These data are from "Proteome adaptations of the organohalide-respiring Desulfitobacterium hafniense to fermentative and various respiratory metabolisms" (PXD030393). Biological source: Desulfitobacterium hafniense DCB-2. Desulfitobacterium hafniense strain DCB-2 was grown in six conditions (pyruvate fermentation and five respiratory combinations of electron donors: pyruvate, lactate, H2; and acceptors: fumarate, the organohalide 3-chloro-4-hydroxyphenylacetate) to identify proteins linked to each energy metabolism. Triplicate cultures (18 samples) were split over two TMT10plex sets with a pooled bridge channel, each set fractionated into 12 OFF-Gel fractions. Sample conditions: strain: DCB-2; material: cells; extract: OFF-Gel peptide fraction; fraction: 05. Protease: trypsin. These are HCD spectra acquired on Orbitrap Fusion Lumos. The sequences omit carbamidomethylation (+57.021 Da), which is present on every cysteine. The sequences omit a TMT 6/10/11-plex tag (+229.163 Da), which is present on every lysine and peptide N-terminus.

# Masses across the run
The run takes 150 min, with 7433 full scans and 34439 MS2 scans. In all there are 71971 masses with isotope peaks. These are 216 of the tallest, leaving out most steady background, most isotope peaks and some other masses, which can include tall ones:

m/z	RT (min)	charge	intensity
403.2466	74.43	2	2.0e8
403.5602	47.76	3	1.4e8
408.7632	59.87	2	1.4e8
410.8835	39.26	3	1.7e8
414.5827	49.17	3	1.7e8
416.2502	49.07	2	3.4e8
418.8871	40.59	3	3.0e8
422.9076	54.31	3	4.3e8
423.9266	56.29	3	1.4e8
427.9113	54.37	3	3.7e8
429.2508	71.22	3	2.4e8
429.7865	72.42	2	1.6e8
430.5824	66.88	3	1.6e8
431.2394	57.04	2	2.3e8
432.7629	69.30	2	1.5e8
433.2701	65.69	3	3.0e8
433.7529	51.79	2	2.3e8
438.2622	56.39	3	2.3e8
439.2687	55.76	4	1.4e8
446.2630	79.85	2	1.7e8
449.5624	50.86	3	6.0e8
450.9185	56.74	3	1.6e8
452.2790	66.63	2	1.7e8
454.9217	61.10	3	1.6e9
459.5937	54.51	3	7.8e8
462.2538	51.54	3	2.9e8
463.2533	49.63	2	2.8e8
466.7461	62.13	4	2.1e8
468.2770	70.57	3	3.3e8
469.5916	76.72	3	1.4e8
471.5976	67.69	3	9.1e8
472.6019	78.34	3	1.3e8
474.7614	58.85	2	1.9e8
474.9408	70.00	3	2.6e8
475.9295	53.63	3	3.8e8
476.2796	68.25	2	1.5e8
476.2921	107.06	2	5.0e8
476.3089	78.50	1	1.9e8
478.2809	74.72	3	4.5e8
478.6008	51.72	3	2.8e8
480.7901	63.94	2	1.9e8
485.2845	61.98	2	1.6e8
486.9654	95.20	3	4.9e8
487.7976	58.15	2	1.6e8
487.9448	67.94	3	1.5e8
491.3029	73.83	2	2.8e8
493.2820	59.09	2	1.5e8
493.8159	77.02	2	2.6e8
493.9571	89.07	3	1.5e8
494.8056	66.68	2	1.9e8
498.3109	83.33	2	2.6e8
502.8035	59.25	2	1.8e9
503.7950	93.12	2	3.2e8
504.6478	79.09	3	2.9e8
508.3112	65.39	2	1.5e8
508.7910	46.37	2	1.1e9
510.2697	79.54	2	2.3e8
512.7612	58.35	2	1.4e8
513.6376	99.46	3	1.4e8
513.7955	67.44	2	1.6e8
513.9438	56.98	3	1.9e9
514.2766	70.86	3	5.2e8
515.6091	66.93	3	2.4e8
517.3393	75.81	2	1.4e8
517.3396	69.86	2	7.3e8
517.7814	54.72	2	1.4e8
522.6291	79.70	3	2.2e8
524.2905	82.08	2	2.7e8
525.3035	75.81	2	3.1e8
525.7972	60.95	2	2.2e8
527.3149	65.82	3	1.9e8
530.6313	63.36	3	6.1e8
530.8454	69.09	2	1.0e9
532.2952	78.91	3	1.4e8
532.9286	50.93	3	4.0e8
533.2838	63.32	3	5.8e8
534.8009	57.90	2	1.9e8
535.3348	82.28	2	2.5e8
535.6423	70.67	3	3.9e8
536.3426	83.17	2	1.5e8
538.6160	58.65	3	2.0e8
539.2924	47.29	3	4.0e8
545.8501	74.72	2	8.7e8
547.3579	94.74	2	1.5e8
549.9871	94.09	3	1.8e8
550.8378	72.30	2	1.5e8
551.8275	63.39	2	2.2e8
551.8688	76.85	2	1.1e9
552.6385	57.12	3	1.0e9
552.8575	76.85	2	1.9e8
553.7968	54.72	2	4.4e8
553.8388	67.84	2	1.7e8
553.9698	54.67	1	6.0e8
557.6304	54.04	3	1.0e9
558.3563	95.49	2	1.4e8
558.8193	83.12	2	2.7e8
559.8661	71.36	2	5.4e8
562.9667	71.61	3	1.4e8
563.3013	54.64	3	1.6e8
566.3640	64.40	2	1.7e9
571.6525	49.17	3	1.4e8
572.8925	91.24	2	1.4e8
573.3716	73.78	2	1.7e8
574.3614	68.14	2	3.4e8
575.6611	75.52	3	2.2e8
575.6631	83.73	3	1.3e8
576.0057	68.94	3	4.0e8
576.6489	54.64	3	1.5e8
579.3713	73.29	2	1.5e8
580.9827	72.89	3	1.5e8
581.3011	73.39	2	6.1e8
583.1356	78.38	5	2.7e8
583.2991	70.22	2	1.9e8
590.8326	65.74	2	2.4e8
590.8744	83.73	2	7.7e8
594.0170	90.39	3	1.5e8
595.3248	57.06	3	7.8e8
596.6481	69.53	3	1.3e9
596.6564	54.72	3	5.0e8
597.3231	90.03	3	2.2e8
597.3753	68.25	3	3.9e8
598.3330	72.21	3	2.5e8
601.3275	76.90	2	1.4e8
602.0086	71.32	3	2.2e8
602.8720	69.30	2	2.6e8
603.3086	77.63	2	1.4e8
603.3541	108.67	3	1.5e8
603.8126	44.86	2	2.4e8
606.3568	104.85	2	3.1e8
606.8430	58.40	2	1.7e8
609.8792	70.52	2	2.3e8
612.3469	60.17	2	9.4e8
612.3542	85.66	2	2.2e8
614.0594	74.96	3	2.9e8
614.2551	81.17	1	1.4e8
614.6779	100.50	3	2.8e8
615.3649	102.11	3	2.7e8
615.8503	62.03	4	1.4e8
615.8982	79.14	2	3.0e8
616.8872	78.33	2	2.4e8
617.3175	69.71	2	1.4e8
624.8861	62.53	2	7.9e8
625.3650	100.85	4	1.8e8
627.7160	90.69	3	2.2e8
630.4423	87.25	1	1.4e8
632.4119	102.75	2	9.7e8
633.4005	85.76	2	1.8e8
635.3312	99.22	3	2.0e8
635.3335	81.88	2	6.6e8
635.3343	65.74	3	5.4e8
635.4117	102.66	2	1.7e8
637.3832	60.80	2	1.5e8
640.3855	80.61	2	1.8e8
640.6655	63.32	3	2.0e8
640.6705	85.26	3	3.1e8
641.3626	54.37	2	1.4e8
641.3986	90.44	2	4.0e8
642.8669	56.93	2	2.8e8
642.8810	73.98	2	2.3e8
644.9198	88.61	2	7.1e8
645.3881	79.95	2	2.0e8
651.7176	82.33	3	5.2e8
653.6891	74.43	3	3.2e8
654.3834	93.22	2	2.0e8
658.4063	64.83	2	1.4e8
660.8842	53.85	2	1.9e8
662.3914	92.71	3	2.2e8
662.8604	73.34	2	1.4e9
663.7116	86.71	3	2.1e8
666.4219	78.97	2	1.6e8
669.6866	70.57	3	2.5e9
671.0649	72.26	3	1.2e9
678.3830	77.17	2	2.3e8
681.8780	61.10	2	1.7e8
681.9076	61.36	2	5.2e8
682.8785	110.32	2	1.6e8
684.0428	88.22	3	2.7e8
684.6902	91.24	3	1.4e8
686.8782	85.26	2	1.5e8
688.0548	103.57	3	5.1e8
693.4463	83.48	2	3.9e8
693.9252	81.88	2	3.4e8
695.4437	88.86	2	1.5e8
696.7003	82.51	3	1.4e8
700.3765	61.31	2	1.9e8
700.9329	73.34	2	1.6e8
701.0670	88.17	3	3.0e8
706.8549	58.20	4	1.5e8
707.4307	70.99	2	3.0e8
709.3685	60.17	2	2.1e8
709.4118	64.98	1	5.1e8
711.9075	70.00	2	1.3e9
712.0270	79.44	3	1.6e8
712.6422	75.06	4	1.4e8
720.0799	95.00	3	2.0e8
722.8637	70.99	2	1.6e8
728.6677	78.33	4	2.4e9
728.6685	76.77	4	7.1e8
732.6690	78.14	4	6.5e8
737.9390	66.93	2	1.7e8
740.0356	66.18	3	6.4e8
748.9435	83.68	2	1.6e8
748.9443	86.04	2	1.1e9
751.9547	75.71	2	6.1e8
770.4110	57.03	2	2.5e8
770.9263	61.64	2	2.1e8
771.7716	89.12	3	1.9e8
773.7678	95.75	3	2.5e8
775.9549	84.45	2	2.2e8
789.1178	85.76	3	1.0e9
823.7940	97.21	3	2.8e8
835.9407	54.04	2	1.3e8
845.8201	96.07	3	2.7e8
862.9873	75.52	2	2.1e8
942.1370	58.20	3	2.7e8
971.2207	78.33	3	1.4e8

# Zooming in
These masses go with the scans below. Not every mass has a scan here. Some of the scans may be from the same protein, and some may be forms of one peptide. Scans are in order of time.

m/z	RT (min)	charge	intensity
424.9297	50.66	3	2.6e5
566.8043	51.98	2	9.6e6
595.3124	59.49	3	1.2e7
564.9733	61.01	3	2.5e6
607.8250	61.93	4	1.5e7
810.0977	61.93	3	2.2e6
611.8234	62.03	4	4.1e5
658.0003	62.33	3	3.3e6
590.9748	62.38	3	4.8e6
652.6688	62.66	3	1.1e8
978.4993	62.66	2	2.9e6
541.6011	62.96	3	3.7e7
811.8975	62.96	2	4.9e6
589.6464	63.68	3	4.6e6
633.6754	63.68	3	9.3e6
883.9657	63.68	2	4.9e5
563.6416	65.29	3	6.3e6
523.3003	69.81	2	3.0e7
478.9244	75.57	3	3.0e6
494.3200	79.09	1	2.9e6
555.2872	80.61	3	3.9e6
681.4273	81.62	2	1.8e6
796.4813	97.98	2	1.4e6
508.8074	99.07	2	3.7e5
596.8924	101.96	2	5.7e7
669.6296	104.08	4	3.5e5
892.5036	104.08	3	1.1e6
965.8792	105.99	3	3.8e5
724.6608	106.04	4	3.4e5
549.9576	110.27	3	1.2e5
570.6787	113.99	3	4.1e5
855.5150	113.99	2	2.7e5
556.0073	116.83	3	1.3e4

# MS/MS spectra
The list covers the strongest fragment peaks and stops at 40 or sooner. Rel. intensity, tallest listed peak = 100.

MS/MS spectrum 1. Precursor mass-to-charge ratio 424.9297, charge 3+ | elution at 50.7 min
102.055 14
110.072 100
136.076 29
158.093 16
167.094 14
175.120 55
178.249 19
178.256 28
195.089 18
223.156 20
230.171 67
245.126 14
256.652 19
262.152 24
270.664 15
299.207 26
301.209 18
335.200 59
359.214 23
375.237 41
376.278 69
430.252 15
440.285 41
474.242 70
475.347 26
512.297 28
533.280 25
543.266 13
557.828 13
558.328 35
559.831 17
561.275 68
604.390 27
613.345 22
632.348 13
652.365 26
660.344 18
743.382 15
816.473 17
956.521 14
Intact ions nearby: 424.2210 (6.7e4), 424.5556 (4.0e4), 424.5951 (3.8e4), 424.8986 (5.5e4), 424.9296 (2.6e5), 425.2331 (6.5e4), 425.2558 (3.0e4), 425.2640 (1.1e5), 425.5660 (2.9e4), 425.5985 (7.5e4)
Ions assigned: 102.055 [immonium E] | 230.171 [cleaved tag] | 301.209 [b1] | 335.200 [b4++] | 376.278 [y1] | 440.285 [b2-NH3] | 475.347 [y2] | 604.390 [y3] | 652.365 [b4-NH3] | 816.473 [y5]
Peptide candidates:
#1 ARPDEVK | 0.99
Source protein: Cell divisionFtsK/SpoIIIE (Dhaf_3131, B8G093)
Probable co-eluting peptide: EDSVTHISR/3 at m/z 424.90, with 175.120 [y1] | 262.152 [y2] | 375.237 [y3] | 474.242 [b2] | 512.297 [y4] | 561.275 [b3] | 613.345 [y5] | 660.344 [b4]

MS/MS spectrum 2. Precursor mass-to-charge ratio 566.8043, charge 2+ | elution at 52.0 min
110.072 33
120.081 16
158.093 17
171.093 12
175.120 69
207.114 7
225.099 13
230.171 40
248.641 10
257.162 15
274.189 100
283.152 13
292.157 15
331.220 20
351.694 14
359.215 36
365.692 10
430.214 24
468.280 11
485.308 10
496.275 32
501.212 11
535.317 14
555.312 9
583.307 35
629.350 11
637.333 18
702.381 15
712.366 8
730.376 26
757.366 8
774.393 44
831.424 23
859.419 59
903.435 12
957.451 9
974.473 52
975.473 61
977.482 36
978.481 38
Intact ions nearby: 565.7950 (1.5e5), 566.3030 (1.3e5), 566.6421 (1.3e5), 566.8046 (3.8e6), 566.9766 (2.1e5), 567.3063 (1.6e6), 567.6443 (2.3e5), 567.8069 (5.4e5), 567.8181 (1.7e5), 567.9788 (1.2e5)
Ions assigned: 110.072 [immonium H] | 120.081 [immonium F] | 158.093 [y1-NH3] | 175.120 [y1] | 225.099 [int. HS] | 230.171 [cleaved tag] | 257.162 [y2-NH3] | 274.189 [y2] | 331.220 [a1] | 359.215 [b1] | 365.692 [b4++] | 430.214 [b5++] | 468.280 [a2] | 496.275 [b2] | 501.212 [int. HSFE] | 555.312 [a3] | 583.307 [b3] | 637.333 [y5] | 702.381 [a4] | 712.366 [b4-H2O] | 730.376 [b4] | 757.366 [y6-NH3] | 774.393 [y6] | 831.424 [a5] | 859.419 [b5]
Peptide candidates:
#1 EHSFEVR | 0.99
Source protein: Arsenate reductase and related (Dhaf_2269, B8FST9)

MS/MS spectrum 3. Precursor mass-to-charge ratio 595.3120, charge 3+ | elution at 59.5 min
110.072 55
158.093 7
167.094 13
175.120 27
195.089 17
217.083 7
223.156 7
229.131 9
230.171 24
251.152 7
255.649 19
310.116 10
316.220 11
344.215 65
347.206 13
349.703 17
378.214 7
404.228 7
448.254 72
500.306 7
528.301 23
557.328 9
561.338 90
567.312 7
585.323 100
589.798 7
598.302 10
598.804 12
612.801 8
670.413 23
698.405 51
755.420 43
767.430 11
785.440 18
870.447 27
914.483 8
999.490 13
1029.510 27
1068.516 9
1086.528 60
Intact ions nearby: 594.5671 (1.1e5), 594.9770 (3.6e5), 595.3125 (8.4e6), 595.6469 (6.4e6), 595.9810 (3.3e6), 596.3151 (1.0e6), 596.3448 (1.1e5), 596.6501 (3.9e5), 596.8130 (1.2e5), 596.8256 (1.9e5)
Ions assigned: 110.072 [immonium H] | 158.093 [y1-NH3] | 167.094 [int. GH-CO] | 175.120 [y1] | 195.089 [int. GH] | 217.083 [int. SE] | 223.156 [int. HL-CO] | 229.131 [y2-NH3] | 230.171 [cleaved tag] | 251.152 [int. HL] | 310.116 [int. DGH] | 316.220 [a1] | 344.215 [b1] | 347.206 [y3] | 349.703 [y6++] | 378.214 [y7++] | 448.254 [y4] | 500.306 [a3] | 528.301 [b3] | 557.328 [a4] | 561.338 [y5] | 567.312 [b4-H2O] | 585.323 [b4] | 670.413 [a5] | 698.405 [b5] | 755.420 [y7] | 767.430 [b6-H2O] | 785.440 [b6] | 870.447 [y8] | 914.483 [b7] | 999.490 [y9] | 1029.510 [b8] | 1068.516 [b9-H2O] | 1086.528 [b9]
Peptide candidates:
#1 NPSGLSEDGHLTTAR | 0.99
Source protein: Serine-type D-Ala-D-Ala carboxypeptidase (Dhaf_1647, B8FPG8)

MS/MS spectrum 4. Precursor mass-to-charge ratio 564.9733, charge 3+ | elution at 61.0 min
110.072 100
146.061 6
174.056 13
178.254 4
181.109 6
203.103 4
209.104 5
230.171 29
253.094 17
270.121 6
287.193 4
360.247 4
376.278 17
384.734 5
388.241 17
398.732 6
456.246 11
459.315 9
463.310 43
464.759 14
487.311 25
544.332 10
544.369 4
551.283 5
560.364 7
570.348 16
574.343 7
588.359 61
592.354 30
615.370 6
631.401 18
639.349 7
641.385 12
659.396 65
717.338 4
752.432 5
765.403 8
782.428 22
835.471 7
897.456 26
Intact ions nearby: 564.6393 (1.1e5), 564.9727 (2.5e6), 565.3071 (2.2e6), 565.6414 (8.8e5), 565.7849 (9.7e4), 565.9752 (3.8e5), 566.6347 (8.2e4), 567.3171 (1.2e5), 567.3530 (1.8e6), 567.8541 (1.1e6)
Ions assigned: 110.072 [immonium H] | 181.109 [int. AH-CO] | 209.104 [int. AH] | 230.171 [cleaved tag] | 253.094 [int. HD] | 287.193 [b1] | 360.247 [a2] | 376.278 [y1] | 388.241 [b2] | 398.732 [b6++] | 456.246 [b7++] | 459.315 [a3] | 463.310 [y2] | 487.311 [b3] | 551.283 [b8++] | 560.364 [a4] | 570.348 [b4-H2O] | 574.343 [y3-H2O] | 588.359 [b4] | 592.354 [y3] | 631.401 [a5] | 641.385 [b5-H2O] | 659.396 [b5] | 765.403 [y4-NH3] | 782.428 [y4] | 897.456 [y5]
Peptide candidates:
#1 GTVTAHDW[Trp->Kynurenin]ESK | 0.90
Source protein: DUF917 domain-containing protein (Dhaf_2201, B8FSM4)

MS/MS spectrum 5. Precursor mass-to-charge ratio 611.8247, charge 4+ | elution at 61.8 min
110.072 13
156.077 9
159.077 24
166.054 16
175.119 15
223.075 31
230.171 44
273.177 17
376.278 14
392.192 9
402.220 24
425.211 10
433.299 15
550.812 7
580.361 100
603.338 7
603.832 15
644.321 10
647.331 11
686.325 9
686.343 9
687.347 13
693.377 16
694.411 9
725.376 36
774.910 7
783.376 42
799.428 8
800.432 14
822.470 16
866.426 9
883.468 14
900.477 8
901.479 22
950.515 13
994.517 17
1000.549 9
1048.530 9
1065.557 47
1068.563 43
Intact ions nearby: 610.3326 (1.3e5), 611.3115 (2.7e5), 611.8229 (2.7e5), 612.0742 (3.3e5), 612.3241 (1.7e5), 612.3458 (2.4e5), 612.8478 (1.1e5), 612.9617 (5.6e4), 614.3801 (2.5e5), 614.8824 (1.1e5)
Ions assigned: 110.072 [immonium H] | 175.119 [y1] | 230.171 [cleaved tag] | 392.192 [y7++] | 647.331 [b7++] | 686.325 [y6] | 725.376 [b9++] | 774.910 [b10++] | 783.376 [y7]
Peptide candidates:
#1 DKANM[Dioxidation]NEVGVIPGETSHR | 0.35
Source protein: Iron-sulfur cluster carrier protein (Dhaf_3049, B8G011), if the peptide is right

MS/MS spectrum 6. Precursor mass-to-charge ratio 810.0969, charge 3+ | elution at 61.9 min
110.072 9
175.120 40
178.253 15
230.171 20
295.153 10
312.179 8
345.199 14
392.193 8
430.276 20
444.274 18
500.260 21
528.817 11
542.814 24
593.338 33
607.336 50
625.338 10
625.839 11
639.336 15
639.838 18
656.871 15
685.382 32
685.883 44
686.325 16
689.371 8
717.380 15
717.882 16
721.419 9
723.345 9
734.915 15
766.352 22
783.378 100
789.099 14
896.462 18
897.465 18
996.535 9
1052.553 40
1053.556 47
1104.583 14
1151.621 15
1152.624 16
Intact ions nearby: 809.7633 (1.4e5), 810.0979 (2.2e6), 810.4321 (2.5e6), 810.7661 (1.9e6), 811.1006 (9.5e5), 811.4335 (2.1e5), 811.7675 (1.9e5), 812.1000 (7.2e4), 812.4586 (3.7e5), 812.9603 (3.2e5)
Ions assigned: 110.072 [immonium H] | 175.120 [y1] | 230.171 [cleaved tag] | 295.153 [y2-NH3] | 312.179 [y2] | 345.199 [b1] | 392.193 [y7++] | 444.274 [b4++] | 500.260 [y4] | 639.336 [b7++] | 639.838 [b7++ isotope] | 686.325 [y6] | 717.380 [b9++] | 717.882 [b9++ isotope] | 766.352 [y7-NH3] | 783.378 [y7] | 896.462 [y8] | 897.465 [y8 isotope] | 1052.553 [y10] | 1053.556 [y10 isotope] | 1151.621 [y11] | 1152.624 [y11 isotope]
Peptide candidates:
#1 DKANM[Oxidation]NEVGVIPGETSHR | 0.99
Source protein: Iron-sulfur cluster carrier protein (Dhaf_3049, B8G011)

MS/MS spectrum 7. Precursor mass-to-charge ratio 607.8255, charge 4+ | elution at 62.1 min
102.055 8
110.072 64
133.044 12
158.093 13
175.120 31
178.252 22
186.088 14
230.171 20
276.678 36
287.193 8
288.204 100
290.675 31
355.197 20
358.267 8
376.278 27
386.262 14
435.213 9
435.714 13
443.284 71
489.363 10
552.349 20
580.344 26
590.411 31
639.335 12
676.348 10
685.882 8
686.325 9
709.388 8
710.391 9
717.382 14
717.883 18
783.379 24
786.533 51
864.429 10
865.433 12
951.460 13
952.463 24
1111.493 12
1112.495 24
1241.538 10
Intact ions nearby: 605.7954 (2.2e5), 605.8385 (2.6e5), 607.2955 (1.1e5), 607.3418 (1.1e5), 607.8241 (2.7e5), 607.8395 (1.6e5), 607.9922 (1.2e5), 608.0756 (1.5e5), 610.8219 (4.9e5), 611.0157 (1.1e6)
Same neutral mass as scan 6, in a different charge state and at about the same time. The peaks in common include scan 6's b7++, b9++, y1, y6 and y7.
Ions assigned: 102.055 [immonium E] | 110.072 [immonium H] | 158.093 [y1-NH3] | 175.120 [y1] | 230.171 [cleaved tag] | 639.335 [b7++] | 686.325 [y6] | 717.382 [b9++] | 717.883 [b9++ isotope] | 783.379 [y7]
Peptide candidates:
#1 DKANM[Oxidation]NEVGVIPGETSHR | 0.90
Source protein: Iron-sulfur cluster carrier protein (Dhaf_3049, B8G011)

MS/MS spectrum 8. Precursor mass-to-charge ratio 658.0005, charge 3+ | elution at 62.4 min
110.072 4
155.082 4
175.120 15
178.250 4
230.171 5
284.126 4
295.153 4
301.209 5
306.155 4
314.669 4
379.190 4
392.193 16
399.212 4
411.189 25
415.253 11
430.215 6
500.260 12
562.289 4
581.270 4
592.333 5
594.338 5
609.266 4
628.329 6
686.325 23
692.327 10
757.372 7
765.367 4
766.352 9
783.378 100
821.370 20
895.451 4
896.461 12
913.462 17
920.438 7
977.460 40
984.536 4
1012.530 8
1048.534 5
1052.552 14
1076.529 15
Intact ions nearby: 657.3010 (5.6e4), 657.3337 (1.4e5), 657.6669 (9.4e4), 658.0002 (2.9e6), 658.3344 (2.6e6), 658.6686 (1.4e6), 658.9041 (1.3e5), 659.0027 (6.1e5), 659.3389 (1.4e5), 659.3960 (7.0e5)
Compared with scan 6, this peptide measures about 456.29 Da lighter. The peaks in common include scan 6's y1, y4, y6, y7, y7++, y8 and y10.
Ions assigned: 110.072 [immonium H] | 155.082 [int. PG] | 175.120 [y1] | 230.171 [cleaved tag] | 284.126 [int. PGE] | 295.153 [y2-NH3] | 301.209 [b1] | 392.193 [y7++] | 399.212 [y3] | 415.253 [b2] | 500.260 [y4] | 609.266 [int. PGETSH] | 686.325 [y6] | 692.327 [b4] | 765.367 [y7-H2O] | 766.352 [y7-NH3] | 783.378 [y7] | 821.370 [b5] | 896.461 [y8] | 920.438 [b6] | 977.460 [b7] | 1048.534 [a8] | 1052.552 [y10] | 1076.529 [b8]
Peptide candidates:
#1 ANM[Dioxidation]NEVGVIPGETSHR | 0.90
Source protein: Iron-sulfur cluster carrier protein (Dhaf_3049, B8G011)

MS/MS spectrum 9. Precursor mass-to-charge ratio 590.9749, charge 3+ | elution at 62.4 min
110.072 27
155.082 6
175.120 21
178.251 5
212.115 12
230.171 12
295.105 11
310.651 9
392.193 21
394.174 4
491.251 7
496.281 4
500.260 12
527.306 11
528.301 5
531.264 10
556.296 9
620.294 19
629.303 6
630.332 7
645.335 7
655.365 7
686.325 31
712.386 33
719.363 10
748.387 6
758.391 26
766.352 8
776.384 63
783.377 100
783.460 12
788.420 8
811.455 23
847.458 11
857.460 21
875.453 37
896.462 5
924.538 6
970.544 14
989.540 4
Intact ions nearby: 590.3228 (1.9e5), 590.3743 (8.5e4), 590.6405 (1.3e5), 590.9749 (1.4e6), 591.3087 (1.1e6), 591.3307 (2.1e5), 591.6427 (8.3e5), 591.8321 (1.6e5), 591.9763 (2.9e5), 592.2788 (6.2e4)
Relative to scan 6, this peptide measures about 657.37 Da lighter. Recurring here: that scan's y1, y4, y6, y7, y7++ and y8.
Ions assigned: 110.072 [immonium H] | 155.082 [int. PG] | 175.120 [y1] | 230.171 [cleaved tag] | 392.193 [y7++] | 491.251 [b2] | 500.260 [y4] | 556.296 [b3-CH4SO] | 620.294 [b3] | 629.303 [y5] | 655.365 [b4-CH4SO] | 686.325 [y6] | 712.386 [b5-CH4SO] | 719.363 [b4] | 748.387 [a5] | 766.352 [y7-NH3] | 776.384 [b5] | 783.377 [y7] | 811.455 [b6-CH4SO] | 847.458 [a6] | 875.453 [b6] | 896.462 [y8] | 924.538 [b7-CH4SO]
Peptide candidates:
#1 M[Oxidation]NEVGVIPGETSHR | 0.99
Source protein: Iron-sulfur cluster carrier protein (Dhaf_3049, B8G011)

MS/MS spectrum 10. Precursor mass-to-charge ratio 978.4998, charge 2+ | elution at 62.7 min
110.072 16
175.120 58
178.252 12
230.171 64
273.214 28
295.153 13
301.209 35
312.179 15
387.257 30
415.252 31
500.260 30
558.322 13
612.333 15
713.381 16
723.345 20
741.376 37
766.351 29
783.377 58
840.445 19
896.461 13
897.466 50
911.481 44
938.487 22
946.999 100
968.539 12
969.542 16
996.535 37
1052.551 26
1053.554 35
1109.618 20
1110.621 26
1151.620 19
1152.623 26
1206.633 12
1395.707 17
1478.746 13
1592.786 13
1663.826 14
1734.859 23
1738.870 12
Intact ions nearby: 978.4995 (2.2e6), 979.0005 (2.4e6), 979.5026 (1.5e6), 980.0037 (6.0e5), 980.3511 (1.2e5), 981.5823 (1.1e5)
Compared with scan 9, the neutral mass is about 185.08 Da heavier. Shared peaks include that scan's y1, y4, y7 and y8.
Ions assigned: 110.072 [immonium H] | 175.120 [y1] | 230.171 [cleaved tag] | 273.214 [a1] | 295.153 [y2-NH3] | 301.209 [b1] | 312.179 [y2] | 387.257 [a2] | 415.252 [b2] | 500.260 [y4] | 612.333 [b4-CH4SO] | 741.376 [b5-CH4SO] | 766.351 [y7-NH3] | 783.377 [y7] | 840.445 [b6-CH4SO] | 896.461 [y8] | 897.466 [b7-CH4SO] | 996.535 [b8-CH4SO] | 1052.551 [y10] | 1109.618 [b9-CH4SO] | 1110.621 [b9-CH4SO isotope] | 1151.620 [y11] | 1152.623 [y11 isotope]
Peptide candidates:
#1 ANM[Oxidation]NEVGVIPGETSHR | 0.99
Source protein: Iron-sulfur cluster carrier protein (Dhaf_3049, B8G011)

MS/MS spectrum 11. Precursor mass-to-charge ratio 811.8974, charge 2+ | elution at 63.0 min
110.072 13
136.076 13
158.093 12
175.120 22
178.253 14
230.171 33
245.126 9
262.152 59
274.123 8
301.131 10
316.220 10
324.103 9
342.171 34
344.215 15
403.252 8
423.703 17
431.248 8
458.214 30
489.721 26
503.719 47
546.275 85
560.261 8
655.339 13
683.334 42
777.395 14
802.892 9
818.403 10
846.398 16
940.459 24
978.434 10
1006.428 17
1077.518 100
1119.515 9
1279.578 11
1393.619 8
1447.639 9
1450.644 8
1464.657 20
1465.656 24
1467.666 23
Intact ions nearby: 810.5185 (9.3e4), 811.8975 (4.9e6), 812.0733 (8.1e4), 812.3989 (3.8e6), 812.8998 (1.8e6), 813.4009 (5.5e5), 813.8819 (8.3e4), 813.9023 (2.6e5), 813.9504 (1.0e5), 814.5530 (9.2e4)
Ions assigned: 110.072 [immonium H] | 136.076 [immonium Y] | 158.093 [y1-NH3] | 175.120 [y1] | 230.171 [cleaved tag] | 245.126 [y2-NH3] | 262.152 [y2] | 274.123 [int. CI] | 301.131 [int. HY] | 316.220 [a1] | 324.103 [int. YC] | 344.215 [b1] | 403.252 [a2] | 423.703 [b5++] | 431.248 [b2] | 503.719 [b6++] | 546.275 [b3] | 560.261 [b7++] | 655.339 [a4] | 683.334 [b4] | 777.395 [y6] | 802.892 [parent-H2O++] | 818.403 [a5] | 846.398 [b5] | 940.459 [y7] | 978.434 [a6] | 1006.428 [b6] | 1077.518 [y8] | 1119.515 [b7] | 1279.578 [y10]
Peptide candidates:
#1 NSDHYCILESR | 0.99
Source protein: CRISPR-associated protein TM1801 (Dhaf_2185, B8FSK8)

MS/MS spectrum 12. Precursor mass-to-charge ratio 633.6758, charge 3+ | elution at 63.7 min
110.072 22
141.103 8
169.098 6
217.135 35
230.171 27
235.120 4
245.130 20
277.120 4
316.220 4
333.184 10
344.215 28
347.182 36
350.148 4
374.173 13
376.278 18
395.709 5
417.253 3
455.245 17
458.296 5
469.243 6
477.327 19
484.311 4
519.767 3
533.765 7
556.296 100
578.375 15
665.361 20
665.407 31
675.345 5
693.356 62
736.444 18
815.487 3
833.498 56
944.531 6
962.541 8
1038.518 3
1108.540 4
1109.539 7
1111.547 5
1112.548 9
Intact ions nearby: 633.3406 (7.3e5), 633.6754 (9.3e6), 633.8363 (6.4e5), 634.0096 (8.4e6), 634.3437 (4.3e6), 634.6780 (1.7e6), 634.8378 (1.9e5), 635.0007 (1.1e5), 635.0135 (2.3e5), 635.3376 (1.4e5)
Ions assigned: 110.072 [immonium H] | 141.103 [int. PA-CO] | 169.098 [int. PA] | 217.135 [int. PF-CO] | 230.171 [cleaved tag] | 235.120 [int. HP] | 245.130 [int. PF] | 277.120 [int. FE] | 316.220 [a1] | 344.215 [b1] | 347.182 [b4++] | 350.148 [int. PDH] | 374.173 [int. PFE] | 376.278 [y1] | 395.709 [b5++] | 417.253 [y6++] | 469.243 [b6++] | 477.327 [y2] | 533.765 [b7++] | 556.296 [b3] | 578.375 [y3] | 665.361 [a4] | 665.407 [y4] | 675.345 [b4-H2O] | 693.356 [b4] | 736.444 [y5] | 815.487 [y6-H2O] | 833.498 [y6] | 944.531 [y7-H2O] | 962.541 [y7]
Peptide candidates:
#1 NPDHPFEPASTTK | 0.99
Source protein: Serine-type D-Ala-D-Ala carboxypeptidase (Dhaf_1647, B8FPG8)

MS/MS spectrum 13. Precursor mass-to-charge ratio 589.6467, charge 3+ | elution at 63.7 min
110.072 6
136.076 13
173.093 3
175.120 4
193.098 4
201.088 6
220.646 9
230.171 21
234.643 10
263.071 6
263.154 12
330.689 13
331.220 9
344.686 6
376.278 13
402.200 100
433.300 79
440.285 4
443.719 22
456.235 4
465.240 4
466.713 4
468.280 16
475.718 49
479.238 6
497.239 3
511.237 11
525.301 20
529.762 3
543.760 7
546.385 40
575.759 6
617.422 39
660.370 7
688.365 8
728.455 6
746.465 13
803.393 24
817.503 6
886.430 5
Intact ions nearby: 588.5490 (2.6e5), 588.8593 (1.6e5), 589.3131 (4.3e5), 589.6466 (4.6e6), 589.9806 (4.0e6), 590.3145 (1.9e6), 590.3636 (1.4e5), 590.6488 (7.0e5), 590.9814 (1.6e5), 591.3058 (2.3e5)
Ions assigned: 110.072 [immonium H] | 136.076 [immonium Y] | 173.093 [int. AE-CO] | 201.088 [int. AE] | 230.171 [cleaved tag] | 234.643 [b2++] | 263.071 [int. DM[Oxidation]] | 263.154 [b3++] | 331.220 [b1] | 344.686 [b4++] | 376.278 [y1] | 402.200 [b5++] | 433.300 [y2] | 440.285 [a2] | 466.713 [b6-H2O++] | 468.280 [b2] | 475.718 [b6++] | 511.237 [b7++] | 525.301 [b3] | 546.385 [y3] | 575.759 [b8++] | 617.422 [y4] | 660.370 [a4] | 688.365 [b4] | 728.455 [y5-H2O] | 746.465 [y5] | 803.393 [b5] | 817.503 [y6] | 886.430 [b6-CH4SO]
Peptide candidates:
#1 THGYDM[Oxidation]AEALGK | 0.99
Source protein: DUF917 domain-containing protein (Dhaf_2201, B8FSM4)

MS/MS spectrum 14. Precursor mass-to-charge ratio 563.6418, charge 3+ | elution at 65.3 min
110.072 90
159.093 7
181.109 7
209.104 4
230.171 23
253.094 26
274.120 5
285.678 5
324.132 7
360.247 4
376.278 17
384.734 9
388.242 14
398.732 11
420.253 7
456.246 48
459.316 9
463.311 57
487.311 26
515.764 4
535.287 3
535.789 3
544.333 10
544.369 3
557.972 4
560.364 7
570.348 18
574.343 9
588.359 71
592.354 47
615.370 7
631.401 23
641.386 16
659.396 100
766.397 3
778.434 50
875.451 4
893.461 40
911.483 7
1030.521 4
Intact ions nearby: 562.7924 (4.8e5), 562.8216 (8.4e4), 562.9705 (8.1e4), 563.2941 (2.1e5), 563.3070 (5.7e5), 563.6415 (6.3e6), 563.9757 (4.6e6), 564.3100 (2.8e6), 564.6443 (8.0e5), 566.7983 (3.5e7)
Against scan 4, the neutral mass is about 3.99 Da lighter. Shared peaks include scan 4's b3, b4, b5, b6++, b7++, y1, y2 and y3. Shifted by that mass: scan 4's y4 to 778.434, y5 to 893.461.
Ions assigned: 110.072 [immonium H] | 159.093 [immonium W] | 181.109 [int. AH-CO] | 209.104 [int. AH] | 230.171 [cleaved tag] | 253.094 [int. HD] | 324.132 [int. AHD] | 360.247 [a2] | 376.278 [y1] | 388.242 [b2] | 398.732 [b6++] | 456.246 [b7++] | 459.316 [a3] | 463.311 [y2] | 487.311 [b3] | 515.764 [y6++] | 560.364 [a4] | 570.348 [b4-H2O] | 574.343 [y3-H2O] | 588.359 [b4] | 592.354 [y3] | 631.401 [a5] | 641.386 [b5-H2O] | 659.396 [b5] | 778.434 [y4] | 875.451 [y5-H2O] | 893.461 [y5] | 911.483 [b7] | 1030.521 [y6]
Peptide candidates:
#1 GTVTAHDWESK | 0.99
Source protein: DUF917 domain-containing protein (Dhaf_2201, B8FSM4)

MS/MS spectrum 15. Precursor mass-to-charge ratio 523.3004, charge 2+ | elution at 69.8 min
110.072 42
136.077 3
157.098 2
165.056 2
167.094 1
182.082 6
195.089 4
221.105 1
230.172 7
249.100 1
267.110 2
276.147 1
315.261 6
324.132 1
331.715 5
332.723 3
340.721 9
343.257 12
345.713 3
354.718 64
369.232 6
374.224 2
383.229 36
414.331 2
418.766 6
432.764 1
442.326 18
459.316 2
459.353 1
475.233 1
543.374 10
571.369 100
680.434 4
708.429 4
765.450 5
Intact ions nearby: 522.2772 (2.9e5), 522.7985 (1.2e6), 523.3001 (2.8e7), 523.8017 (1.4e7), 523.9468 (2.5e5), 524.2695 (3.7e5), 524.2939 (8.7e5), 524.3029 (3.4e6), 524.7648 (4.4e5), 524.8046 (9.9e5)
Ions assigned: 110.072 [immonium H] | 136.077 [immonium Y] | 157.098 [int. GV] | 167.094 [int. HG-CO] | 182.082 [y1] | 195.089 [int. HG] | 230.172 [cleaved tag] | 249.100 [int. EH-H2O] | 267.110 [int. EH] | 315.261 [a1] | 324.132 [int. EHG] | 343.257 [b1] | 345.713 [b4-H2O++] | 354.718 [b4++] | 374.224 [b5-H2O++] | 383.229 [b5++] | 414.331 [a2] | 432.764 [b6++] | 442.326 [b2] | 475.233 [y4] | 543.374 [a3] | 571.369 [b3] | 680.434 [a4] | 708.429 [b4] | 765.450 [b5]
Peptide candidates:
#1 IVEHGVY | 0.98
Source protein: CRISPR-associated protein TM1801 (Dhaf_2185, B8FSK8)

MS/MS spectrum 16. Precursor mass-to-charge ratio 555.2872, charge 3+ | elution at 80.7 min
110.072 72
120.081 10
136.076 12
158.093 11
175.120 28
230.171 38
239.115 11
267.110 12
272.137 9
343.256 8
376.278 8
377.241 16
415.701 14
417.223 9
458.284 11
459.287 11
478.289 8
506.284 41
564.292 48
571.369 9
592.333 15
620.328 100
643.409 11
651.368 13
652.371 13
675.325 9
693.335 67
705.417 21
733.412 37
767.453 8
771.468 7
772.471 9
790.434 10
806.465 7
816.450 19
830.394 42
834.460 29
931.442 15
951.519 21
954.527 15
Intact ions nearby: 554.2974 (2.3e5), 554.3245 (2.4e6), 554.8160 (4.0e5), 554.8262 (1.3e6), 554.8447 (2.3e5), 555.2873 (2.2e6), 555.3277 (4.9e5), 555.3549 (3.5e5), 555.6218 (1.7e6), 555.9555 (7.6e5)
Ions assigned: 110.072 [immonium H] | 120.081 [immonium F] | 158.093 [y1-NH3] | 175.120 [y1] | 230.171 [cleaved tag] | 239.115 [int. TH] | 267.110 [int. HE] | 272.137 [y2-NH3] | 377.241 [b1] | 415.701 [y6++] | 417.223 [y3] | 478.289 [a2] | 506.284 [b2] | 564.292 [y4] | 592.333 [a3] | 620.328 [b3] | 675.325 [y5-H2O] | 693.335 [y5] | 705.417 [a4] | 733.412 [b4] | 806.465 [a5] | 816.450 [b5-H2O] | 830.394 [y6] | 834.460 [b5] | 931.442 [y7]
Peptide candidates:
#1 FENLTHEFQNR | 0.99
Source protein: Transcriptional regulator, LysR family (Dhaf_1575, B8FPA0)

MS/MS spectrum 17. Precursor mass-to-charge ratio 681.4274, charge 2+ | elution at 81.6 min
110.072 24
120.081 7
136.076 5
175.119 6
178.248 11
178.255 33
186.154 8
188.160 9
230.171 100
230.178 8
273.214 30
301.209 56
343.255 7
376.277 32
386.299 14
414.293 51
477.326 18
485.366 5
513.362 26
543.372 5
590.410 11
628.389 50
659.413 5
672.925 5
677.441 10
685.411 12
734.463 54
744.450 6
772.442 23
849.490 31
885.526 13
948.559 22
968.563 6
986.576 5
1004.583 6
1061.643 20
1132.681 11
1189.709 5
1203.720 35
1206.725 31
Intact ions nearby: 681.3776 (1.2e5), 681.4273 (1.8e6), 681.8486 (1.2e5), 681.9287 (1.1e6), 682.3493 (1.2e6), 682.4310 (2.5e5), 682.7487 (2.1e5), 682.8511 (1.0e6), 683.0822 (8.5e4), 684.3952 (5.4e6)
Ions assigned: 230.171 [cleaved tag] | 273.214 [a1] | 301.209 [b1] | 376.277 [y1] | 386.299 [a2] | 414.293 [b2] | 477.326 [y2] | 485.366 [a3] | 513.362 [b3] | 590.410 [y3] | 628.389 [b4] | 677.441 [y4] | 685.411 [b5] | 734.463 [y5] | 744.450 [a6] | 772.442 [b6] | 849.490 [y6] | 885.526 [b7] | 948.559 [y7] | 968.563 [b8-H2O] | 986.576 [b8] | 1061.643 [y8]
Peptide candidates:
#1 ALVDGSLTK | 0.99
Source protein: DUF917 domain-containing protein (Dhaf_2201, B8FSM4)

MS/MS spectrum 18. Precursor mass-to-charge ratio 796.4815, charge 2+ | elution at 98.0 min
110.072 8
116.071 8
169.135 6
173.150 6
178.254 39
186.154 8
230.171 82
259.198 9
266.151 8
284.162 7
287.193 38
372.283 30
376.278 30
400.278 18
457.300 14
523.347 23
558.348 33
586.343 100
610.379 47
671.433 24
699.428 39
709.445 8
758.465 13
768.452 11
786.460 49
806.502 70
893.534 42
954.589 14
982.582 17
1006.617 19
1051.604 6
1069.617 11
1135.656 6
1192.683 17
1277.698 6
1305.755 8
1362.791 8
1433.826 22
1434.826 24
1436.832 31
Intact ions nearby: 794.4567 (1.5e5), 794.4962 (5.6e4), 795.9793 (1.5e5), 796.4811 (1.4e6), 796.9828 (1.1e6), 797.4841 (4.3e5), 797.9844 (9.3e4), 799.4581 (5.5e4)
Ions assigned: 230.171 [cleaved tag] | 259.198 [a1] | 266.151 [int. SPV-H2O] | 284.162 [int. SPV] | 287.193 [b1] | 372.283 [a2] | 376.278 [y1] | 400.278 [b2] | 457.300 [b3] | 523.347 [y2] | 558.348 [a4] | 586.343 [b4] | 610.379 [y3] | 671.433 [a5] | 699.428 [b5] | 709.445 [y4] | 758.465 [a6] | 768.452 [b6-H2O] | 786.460 [b6] | 806.502 [y5] | 893.534 [y6] | 954.589 [a8] | 982.582 [b8] | 1006.617 [y7] | 1051.604 [b9-H2O] | 1069.617 [b9] | 1135.656 [y8] | 1192.683 [y9]
Peptide candidates:
#1 GIGEISPVSFK | 0.99
Source protein: CRISPR-associated protein TM1801 (Dhaf_2185, B8FSK8)

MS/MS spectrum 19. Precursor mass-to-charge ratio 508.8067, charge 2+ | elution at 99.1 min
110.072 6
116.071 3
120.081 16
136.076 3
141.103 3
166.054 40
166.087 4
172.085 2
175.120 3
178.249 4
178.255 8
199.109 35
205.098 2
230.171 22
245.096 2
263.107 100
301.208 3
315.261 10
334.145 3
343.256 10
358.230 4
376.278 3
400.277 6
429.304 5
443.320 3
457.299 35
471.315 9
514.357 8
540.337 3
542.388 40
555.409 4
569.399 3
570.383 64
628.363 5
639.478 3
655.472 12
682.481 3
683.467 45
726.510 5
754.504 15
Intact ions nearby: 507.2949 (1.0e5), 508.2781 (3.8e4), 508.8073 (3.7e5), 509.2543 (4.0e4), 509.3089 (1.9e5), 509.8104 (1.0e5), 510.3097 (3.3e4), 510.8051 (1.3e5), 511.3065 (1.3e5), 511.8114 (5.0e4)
Ions assigned: 166.054 [y1] | 199.109 [y2-CH4SO] | 230.171 [cleaved tag] | 245.096 [y2-H2O] | 263.107 [y2] | 315.261 [a1] | 334.145 [y3] | 343.256 [b1] | 400.277 [b2] | 429.304 [a3] | 457.299 [b3] | 542.388 [a4] | 570.383 [b4] | 655.472 [a5] | 683.467 [b5] | 726.510 [a6] | 754.504 [b6]
Peptide candidates:
#1 IGGILAPM[Oxidation] | 0.98
Source protein: Major facilitator superfamily MFS_1 (Dhaf_1482, B8FP09)

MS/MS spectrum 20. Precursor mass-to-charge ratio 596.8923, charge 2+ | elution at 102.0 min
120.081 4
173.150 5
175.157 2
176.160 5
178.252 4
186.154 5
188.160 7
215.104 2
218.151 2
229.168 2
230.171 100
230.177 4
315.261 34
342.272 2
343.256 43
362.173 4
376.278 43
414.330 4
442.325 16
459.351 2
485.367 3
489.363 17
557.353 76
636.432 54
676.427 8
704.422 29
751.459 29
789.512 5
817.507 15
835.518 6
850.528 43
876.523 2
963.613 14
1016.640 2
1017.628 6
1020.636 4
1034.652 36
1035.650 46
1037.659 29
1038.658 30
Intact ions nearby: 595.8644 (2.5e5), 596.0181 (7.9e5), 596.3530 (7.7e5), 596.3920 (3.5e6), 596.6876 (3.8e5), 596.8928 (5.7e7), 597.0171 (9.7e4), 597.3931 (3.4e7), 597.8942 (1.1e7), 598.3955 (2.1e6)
Ions assigned: no ion series assigned
Peptide candidates: unidentified

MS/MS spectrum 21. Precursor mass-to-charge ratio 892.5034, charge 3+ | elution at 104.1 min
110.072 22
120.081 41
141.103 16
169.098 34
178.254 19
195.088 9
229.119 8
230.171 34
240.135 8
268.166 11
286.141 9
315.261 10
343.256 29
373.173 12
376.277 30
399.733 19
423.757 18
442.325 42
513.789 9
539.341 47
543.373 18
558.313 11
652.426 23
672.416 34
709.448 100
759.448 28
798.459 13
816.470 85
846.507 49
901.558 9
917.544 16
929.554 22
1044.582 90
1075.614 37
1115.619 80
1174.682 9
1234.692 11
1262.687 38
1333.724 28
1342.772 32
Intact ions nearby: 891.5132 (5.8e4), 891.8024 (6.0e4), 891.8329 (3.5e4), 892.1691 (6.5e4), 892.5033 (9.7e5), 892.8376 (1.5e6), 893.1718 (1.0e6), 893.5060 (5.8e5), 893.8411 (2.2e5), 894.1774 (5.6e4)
Ions assigned: 110.072 [immonium H] | 120.081 [immonium F] | 141.103 [int. AP-CO] | 169.098 [int. AP] | 195.088 [int. HG] | 229.119 [int. ID] | 230.171 [cleaved tag] | 240.135 [int. APA] | 268.166 [int. PAV] | 286.141 [int. GID] | 315.261 [a1] | 343.256 [b1] | 373.173 [int. SGID] | 376.277 [y1] | 423.757 [y5++] | 442.325 [b2] | 539.341 [y2] | 543.373 [b3] | 652.426 [y3] | 672.416 [b4] | 709.448 [y4] | 759.448 [b5] | 798.459 [b6-H2O] | 816.470 [b6] | 846.507 [y5] | 901.558 [a7] | 917.544 [y6] | 929.554 [b7] | 1044.582 [b8] | 1075.614 [y8] | 1115.619 [b9] | 1174.682 [y9] | 1234.692 [a10] | 1262.687 [b10] | 1333.724 [b11] | 1342.772 [y11]
Peptide candidates:
#1 LVTESGIDAFAPAVGTAHGLYK | 0.99
Source protein: Ketose-bisphosphate aldolase (Dhaf_2625, B8FVE2)

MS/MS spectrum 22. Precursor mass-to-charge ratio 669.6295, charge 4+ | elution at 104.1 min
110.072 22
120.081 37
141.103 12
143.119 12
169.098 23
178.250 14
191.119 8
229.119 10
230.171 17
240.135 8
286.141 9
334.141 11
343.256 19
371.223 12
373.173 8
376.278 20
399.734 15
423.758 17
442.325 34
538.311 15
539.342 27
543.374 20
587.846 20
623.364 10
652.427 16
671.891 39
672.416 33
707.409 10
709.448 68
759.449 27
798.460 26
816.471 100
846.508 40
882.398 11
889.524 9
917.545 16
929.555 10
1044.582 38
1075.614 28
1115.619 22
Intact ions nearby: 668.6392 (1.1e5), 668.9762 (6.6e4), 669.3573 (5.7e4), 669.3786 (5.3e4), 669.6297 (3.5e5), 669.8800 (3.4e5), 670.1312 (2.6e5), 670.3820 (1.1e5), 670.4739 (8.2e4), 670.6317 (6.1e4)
The same neutral mass as scan 21, in a different charge state and at about the same time. Recurring here: that scan's y1, y2, y3, y4, y5, y5++, y6 and y8.
Ions assigned: 110.072 [immonium H] | 120.081 [immonium F] | 141.103 [int. AP-CO] | 169.098 [int. AP] | 229.119 [int. ID] | 230.171 [cleaved tag] | 240.135 [int. APA] | 286.141 [int. GID] | 334.141 [int. DAF] | 343.256 [b1] | 373.173 [int. SGID] | 376.278 [y1] | 423.758 [y5++] | 442.325 [b2] | 538.311 [y8++] | 539.342 [y2] | 543.374 [b3] | 587.846 [y9++] | 623.364 [y10++] | 652.427 [y3] | 671.891 [y11++] | 672.416 [b4] | 707.409 [y12++] | 709.448 [y4] | 759.449 [b5] | 798.460 [b6-H2O] | 816.471 [b6] | 846.508 [y5] | 917.545 [y6] | 929.555 [b7] | 1044.582 [b8] | 1075.614 [y8] | 1115.619 [b9]
Peptide candidates:
#1 LVTESGIDAFAPAVGTAHGLYK | 0.99
Source protein: Ketose-bisphosphate aldolase (Dhaf_2625, B8FVE2)

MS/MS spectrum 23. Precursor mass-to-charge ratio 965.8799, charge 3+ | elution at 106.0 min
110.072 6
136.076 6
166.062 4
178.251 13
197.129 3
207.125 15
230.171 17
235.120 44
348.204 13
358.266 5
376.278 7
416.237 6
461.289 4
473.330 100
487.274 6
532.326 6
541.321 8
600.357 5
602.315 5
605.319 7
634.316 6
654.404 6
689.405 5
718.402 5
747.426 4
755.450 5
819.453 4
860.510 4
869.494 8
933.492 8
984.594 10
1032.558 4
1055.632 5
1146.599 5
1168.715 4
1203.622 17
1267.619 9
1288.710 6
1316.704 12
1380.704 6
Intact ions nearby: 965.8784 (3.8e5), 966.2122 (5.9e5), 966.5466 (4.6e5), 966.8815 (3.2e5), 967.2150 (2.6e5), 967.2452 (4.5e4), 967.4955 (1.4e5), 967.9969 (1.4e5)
Ions assigned: 110.072 [immonium H] | 136.076 [immonium Y] | 197.129 [int. PV] | 207.125 [int. PH-CO] | 230.171 [cleaved tag] | 235.120 [int. PH] | 348.204 [int. IPH] | 358.266 [y1-H2O] | 376.278 [y1] | 461.289 [int. IPHL] | 473.330 [y2] | 532.326 [int. PHLIA] | 541.321 [b3-CH4SO] | 605.319 [b3] | 654.404 [b4-CH4SO] | 689.405 [y4] | 718.402 [b4] | 755.450 [b5-CH4SO] | 819.453 [b5] | 869.494 [b6-CH4SO] | 933.492 [b6] | 984.594 [y7] | 1032.558 [b7-CH4SO] | 1055.632 [y8] | 1146.599 [b8-CH4SO] | 1168.715 [y9] | 1203.622 [b9-CH4SO] | 1267.619 [b9] | 1316.704 [b10-CH4SO] | 1380.704 [b10]
Peptide candidates:
#1 M[Oxidation]VELTNYNGIPHLIAPVVTDPK | 0.99
Source protein: Cell divisionFtsK/SpoIIIE (Dhaf_3131, B8G093)

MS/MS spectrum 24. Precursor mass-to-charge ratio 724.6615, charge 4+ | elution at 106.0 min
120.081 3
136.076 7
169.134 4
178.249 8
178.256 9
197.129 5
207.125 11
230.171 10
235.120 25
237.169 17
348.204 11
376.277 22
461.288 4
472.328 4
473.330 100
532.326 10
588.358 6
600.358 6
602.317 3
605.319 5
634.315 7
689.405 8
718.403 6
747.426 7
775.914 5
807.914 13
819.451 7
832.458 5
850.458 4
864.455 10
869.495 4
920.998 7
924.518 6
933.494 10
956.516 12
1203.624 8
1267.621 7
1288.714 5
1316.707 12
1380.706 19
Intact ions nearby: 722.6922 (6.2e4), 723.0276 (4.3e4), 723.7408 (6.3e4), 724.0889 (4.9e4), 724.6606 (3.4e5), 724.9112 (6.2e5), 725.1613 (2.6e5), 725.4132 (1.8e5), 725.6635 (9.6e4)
Same neutral mass as scan 23, in a different charge state and at about the same time. Shared peaks include scan 23's b4, b5, b6, b9, b10, y1, y2 and y4.
Ions assigned: 136.076 [immonium Y] | 169.134 [int. PV-CO] | 197.129 [int. PV] | 207.125 [int. PH-CO] | 230.171 [cleaved tag] | 235.120 [int. PH] | 237.169 [y2++] | 348.204 [int. IPH] | 376.277 [y1] | 461.288 [int. IPHL] | 473.330 [y2] | 532.326 [int. PHLIA] | 588.358 [y3] | 605.319 [b3] | 689.405 [y4] | 718.403 [b4] | 807.914 [b12++] | 819.451 [b5] | 864.455 [b13++] | 869.495 [b6-CH4SO] | 920.998 [b14++] | 933.494 [b6] | 956.516 [b15++] | 1203.624 [b9-CH4SO] | 1267.621 [b9] | 1316.707 [b10-CH4SO] | 1380.706 [b10]
Peptide candidates:
#1 M[Oxidation]VELTNYNGIPHLIAPVVTDPK | 0.99
Source protein: Cell divisionFtsK/SpoIIIE (Dhaf_3131, B8G093)

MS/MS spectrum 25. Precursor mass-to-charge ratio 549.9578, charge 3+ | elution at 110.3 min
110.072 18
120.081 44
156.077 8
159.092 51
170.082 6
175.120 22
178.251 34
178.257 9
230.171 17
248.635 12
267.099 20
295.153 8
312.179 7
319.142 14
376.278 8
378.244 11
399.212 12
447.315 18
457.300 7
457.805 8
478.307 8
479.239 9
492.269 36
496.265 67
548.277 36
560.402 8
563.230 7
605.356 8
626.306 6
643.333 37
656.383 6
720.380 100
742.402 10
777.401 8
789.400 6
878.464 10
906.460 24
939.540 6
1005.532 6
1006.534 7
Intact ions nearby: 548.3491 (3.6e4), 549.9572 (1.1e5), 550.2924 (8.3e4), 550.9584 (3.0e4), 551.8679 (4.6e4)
Ions assigned: 110.072 [immonium H] | 120.081 [immonium F] | 159.092 [immonium W] | 175.120 [y1] | 230.171 [cleaved tag] | 248.635 [y4++] | 295.153 [y2-NH3] | 312.179 [y2] | 399.212 [y3] | 479.239 [y4-NH3] | 492.269 [b2] | 496.265 [y4] | 605.356 [b3] | 626.306 [y5-NH3] | 643.333 [y5] | 720.380 [b4] | 742.402 [y6] | 878.464 [a5] | 906.460 [b5] | 1005.532 [b6] | 1006.534 [b6 isotope]
Peptide candidates:
#1 FDIDWVFPSHR | 0.99
Source protein: Beta-lactamase domain protein (Dhaf_1031, B8FZL7)

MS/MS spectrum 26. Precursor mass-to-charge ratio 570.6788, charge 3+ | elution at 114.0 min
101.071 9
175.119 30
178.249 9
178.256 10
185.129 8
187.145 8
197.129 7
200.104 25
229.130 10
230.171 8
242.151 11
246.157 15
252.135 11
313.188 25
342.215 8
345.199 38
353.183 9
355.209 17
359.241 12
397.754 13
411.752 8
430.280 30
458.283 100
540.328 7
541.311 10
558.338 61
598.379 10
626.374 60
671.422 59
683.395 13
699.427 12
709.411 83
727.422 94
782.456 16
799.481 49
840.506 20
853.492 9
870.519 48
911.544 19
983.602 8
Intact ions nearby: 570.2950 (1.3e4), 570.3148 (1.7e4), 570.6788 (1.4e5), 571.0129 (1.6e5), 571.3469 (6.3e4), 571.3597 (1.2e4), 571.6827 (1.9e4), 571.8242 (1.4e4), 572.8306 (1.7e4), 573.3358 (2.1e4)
Ions assigned: 101.071 [immonium Q] | 175.119 [y1] | 185.129 [int. LA] | 200.104 [int. AQ] | 229.130 [y2-NH3] | 230.171 [cleaved tag] | 242.151 [int. QI] | 246.157 [y2] | 313.188 [int. LAQ] | 342.215 [y3-NH3] | 345.199 [b1] | 359.241 [y3] | 430.280 [y4] | 458.283 [b2] | 541.311 [y5-NH3] | 558.338 [y5] | 598.379 [a4] | 626.374 [b4] | 671.422 [y6] | 699.427 [a5] | 709.411 [b5-H2O] | 727.422 [b5] | 782.456 [y7-NH3] | 799.481 [y7] | 840.506 [b6] | 853.492 [y8-NH3] | 870.519 [y8] | 911.544 [b7] | 983.602 [y9]
Peptide candidates:
#1 DIPATLAQIQALAR | 0.99
Source protein: 4-hydroxy-3-methylbut-2-en-1-yl diphosphate synthase (flavodoxin) (ispG, B8FR29)

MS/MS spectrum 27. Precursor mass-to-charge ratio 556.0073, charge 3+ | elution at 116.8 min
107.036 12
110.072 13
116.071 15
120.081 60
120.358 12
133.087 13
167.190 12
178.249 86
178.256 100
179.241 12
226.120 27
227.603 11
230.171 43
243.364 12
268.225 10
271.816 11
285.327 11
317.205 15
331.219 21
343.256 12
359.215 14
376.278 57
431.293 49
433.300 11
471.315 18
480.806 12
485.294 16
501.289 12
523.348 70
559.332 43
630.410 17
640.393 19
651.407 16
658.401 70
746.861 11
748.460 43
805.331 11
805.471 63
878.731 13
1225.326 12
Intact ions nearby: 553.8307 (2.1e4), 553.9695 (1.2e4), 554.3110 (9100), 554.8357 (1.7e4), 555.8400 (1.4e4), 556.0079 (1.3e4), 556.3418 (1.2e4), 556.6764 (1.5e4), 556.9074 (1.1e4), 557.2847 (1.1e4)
Ions assigned: 120.081 [immonium F] | 226.120 [int. PQ] | 230.171 [cleaved tag] | 331.219 [a1] | 359.215 [b1] | 376.278 [y1] | 523.348 [y2] | 559.332 [b3] | 630.410 [a4] | 640.393 [b4-H2O] | 651.407 [y3] | 658.401 [b4] | 748.460 [y4] | 805.471 [b5]
Peptide candidates:
#1 ELSVFLPQFK | 0.99
Source protein: Putative sigma54 specific transcriptional regulator (Dhaf_1966, B8FR91)

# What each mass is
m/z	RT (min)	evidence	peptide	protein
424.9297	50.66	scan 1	ARPDEVK	Cell divisionFtsK/SpoIIIE (B8G093)
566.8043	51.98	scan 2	EHSFEVR	Arsenate reductase and related (B8FST9)
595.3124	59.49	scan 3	NPSGLSEDGHLTTAR	Serine-type D-Ala-D-Ala carboxypeptidase (B8FPG8)
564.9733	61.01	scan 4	GTVTAHDW[Trp->Kynurenin]ESK	DUF917 domain-containing protein (B8FSM4)
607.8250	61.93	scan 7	DKANM[Oxidation]NEVGVIPGETSHR	Iron-sulfur cluster carrier protein (B8G011)
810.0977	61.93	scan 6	DKANM[Oxidation]NEVGVIPGETSHR	Iron-sulfur cluster carrier protein (B8G011)
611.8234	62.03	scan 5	DKANM[Dioxidation]NEVGVIPGETSHR (only a guess)	Iron-sulfur cluster carrier protein (B8G011), if the peptide is right
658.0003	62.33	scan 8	ANM[Dioxidation]NEVGVIPGETSHR	Iron-sulfur cluster carrier protein (B8G011)
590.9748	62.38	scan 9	M[Oxidation]NEVGVIPGETSHR	Iron-sulfur cluster carrier protein (B8G011)
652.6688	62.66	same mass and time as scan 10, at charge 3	ANM[Oxidation]NEVGVIPGETSHR	Iron-sulfur cluster carrier protein (B8G011)
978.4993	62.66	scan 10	ANM[Oxidation]NEVGVIPGETSHR	Iron-sulfur cluster carrier protein (B8G011)
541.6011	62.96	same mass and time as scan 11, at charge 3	NSDHYCILESR	CRISPR-associated protein TM1801 (B8FSK8)
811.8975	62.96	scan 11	NSDHYCILESR	CRISPR-associated protein TM1801 (B8FSK8)
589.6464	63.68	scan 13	THGYDM[Oxidation]AEALGK	DUF917 domain-containing protein (B8FSM4)
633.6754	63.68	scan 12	NPDHPFEPASTTK	Serine-type D-Ala-D-Ala carboxypeptidase (B8FPG8)
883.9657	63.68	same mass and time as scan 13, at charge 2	THGYDM[Oxidation]AEALGK	DUF917 domain-containing protein (B8FSM4)
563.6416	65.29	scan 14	GTVTAHDWESK	DUF917 domain-containing protein (B8FSM4)
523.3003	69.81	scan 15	IVEHGVY	CRISPR-associated protein TM1801 (B8FSK8)
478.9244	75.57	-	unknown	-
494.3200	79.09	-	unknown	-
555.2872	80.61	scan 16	FENLTHEFQNR	Transcriptional regulator, LysR family (B8FPA0)
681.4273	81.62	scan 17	ALVDGSLTK	DUF917 domain-containing protein (B8FSM4)
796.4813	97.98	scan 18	GIGEISPVSFK	CRISPR-associated protein TM1801 (B8FSK8)
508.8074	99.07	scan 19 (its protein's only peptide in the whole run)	IGGILAPM[Oxidation]	Major facilitator superfamily MFS_1 (B8FP09) (rests on one peptide)
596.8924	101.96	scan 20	unknown	-
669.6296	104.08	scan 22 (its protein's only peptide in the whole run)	LVTESGIDAFAPAVGTAHGLYK	Ketose-bisphosphate aldolase (B8FVE2) (rests on one peptide)
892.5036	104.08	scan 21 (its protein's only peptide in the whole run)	LVTESGIDAFAPAVGTAHGLYK	Ketose-bisphosphate aldolase (B8FVE2) (rests on one peptide)
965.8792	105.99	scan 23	M[Oxidation]VELTNYNGIPHLIAPVVTDPK	Cell divisionFtsK/SpoIIIE (B8G093)
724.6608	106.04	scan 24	M[Oxidation]VELTNYNGIPHLIAPVVTDPK	Cell divisionFtsK/SpoIIIE (B8G093)
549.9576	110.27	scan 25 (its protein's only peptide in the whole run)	FDIDWVFPSHR	Beta-lactamase domain protein (B8FZL7) (rests on one peptide)
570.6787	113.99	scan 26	DIPATLAQIQALAR	ispG
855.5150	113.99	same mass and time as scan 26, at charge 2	DIPATLAQIQALAR	ispG
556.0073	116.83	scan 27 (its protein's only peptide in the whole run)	ELSVFLPQFK	Putative sigma54 specific transcriptional regulator (B8FR91) (rests on one peptide)

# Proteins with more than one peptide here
- Scans 1, 23 and 24: 2 peptides of Cell divisionFtsK/SpoIIIE (Dhaf_3131, B8G093). These scans cover residues 475-481 and 489-510 of its 779 residues.
- Scans 3 and 12: 2 peptides of Serine-type D-Ala-D-Ala carboxypeptidase (Dhaf_1647, B8FPG8). These scans cover residues 53-65 and 159-173 of its 423 residues.
- Scans 4, 13, 14 and 17: 3 peptides of DUF917 domain-containing protein (Dhaf_2201, B8FSM4). These scans cover residues 178-189, 214-222 and 256-266 of its 372 residues.
- Scans 6, 7, 8, 9 and 10: 3 peptides of Iron-sulfur cluster carrier protein (Dhaf_3049, B8G011). These scans cover residues 88-105 of its 281 residues. Scan 5 may belong here too.
- Scans 11, 15 and 18: 3 peptides of CRISPR-associated protein TM1801 (Dhaf_2185, B8FSK8). These scans cover residues 37-47, 72-82 and 178-184 of its 294 residues.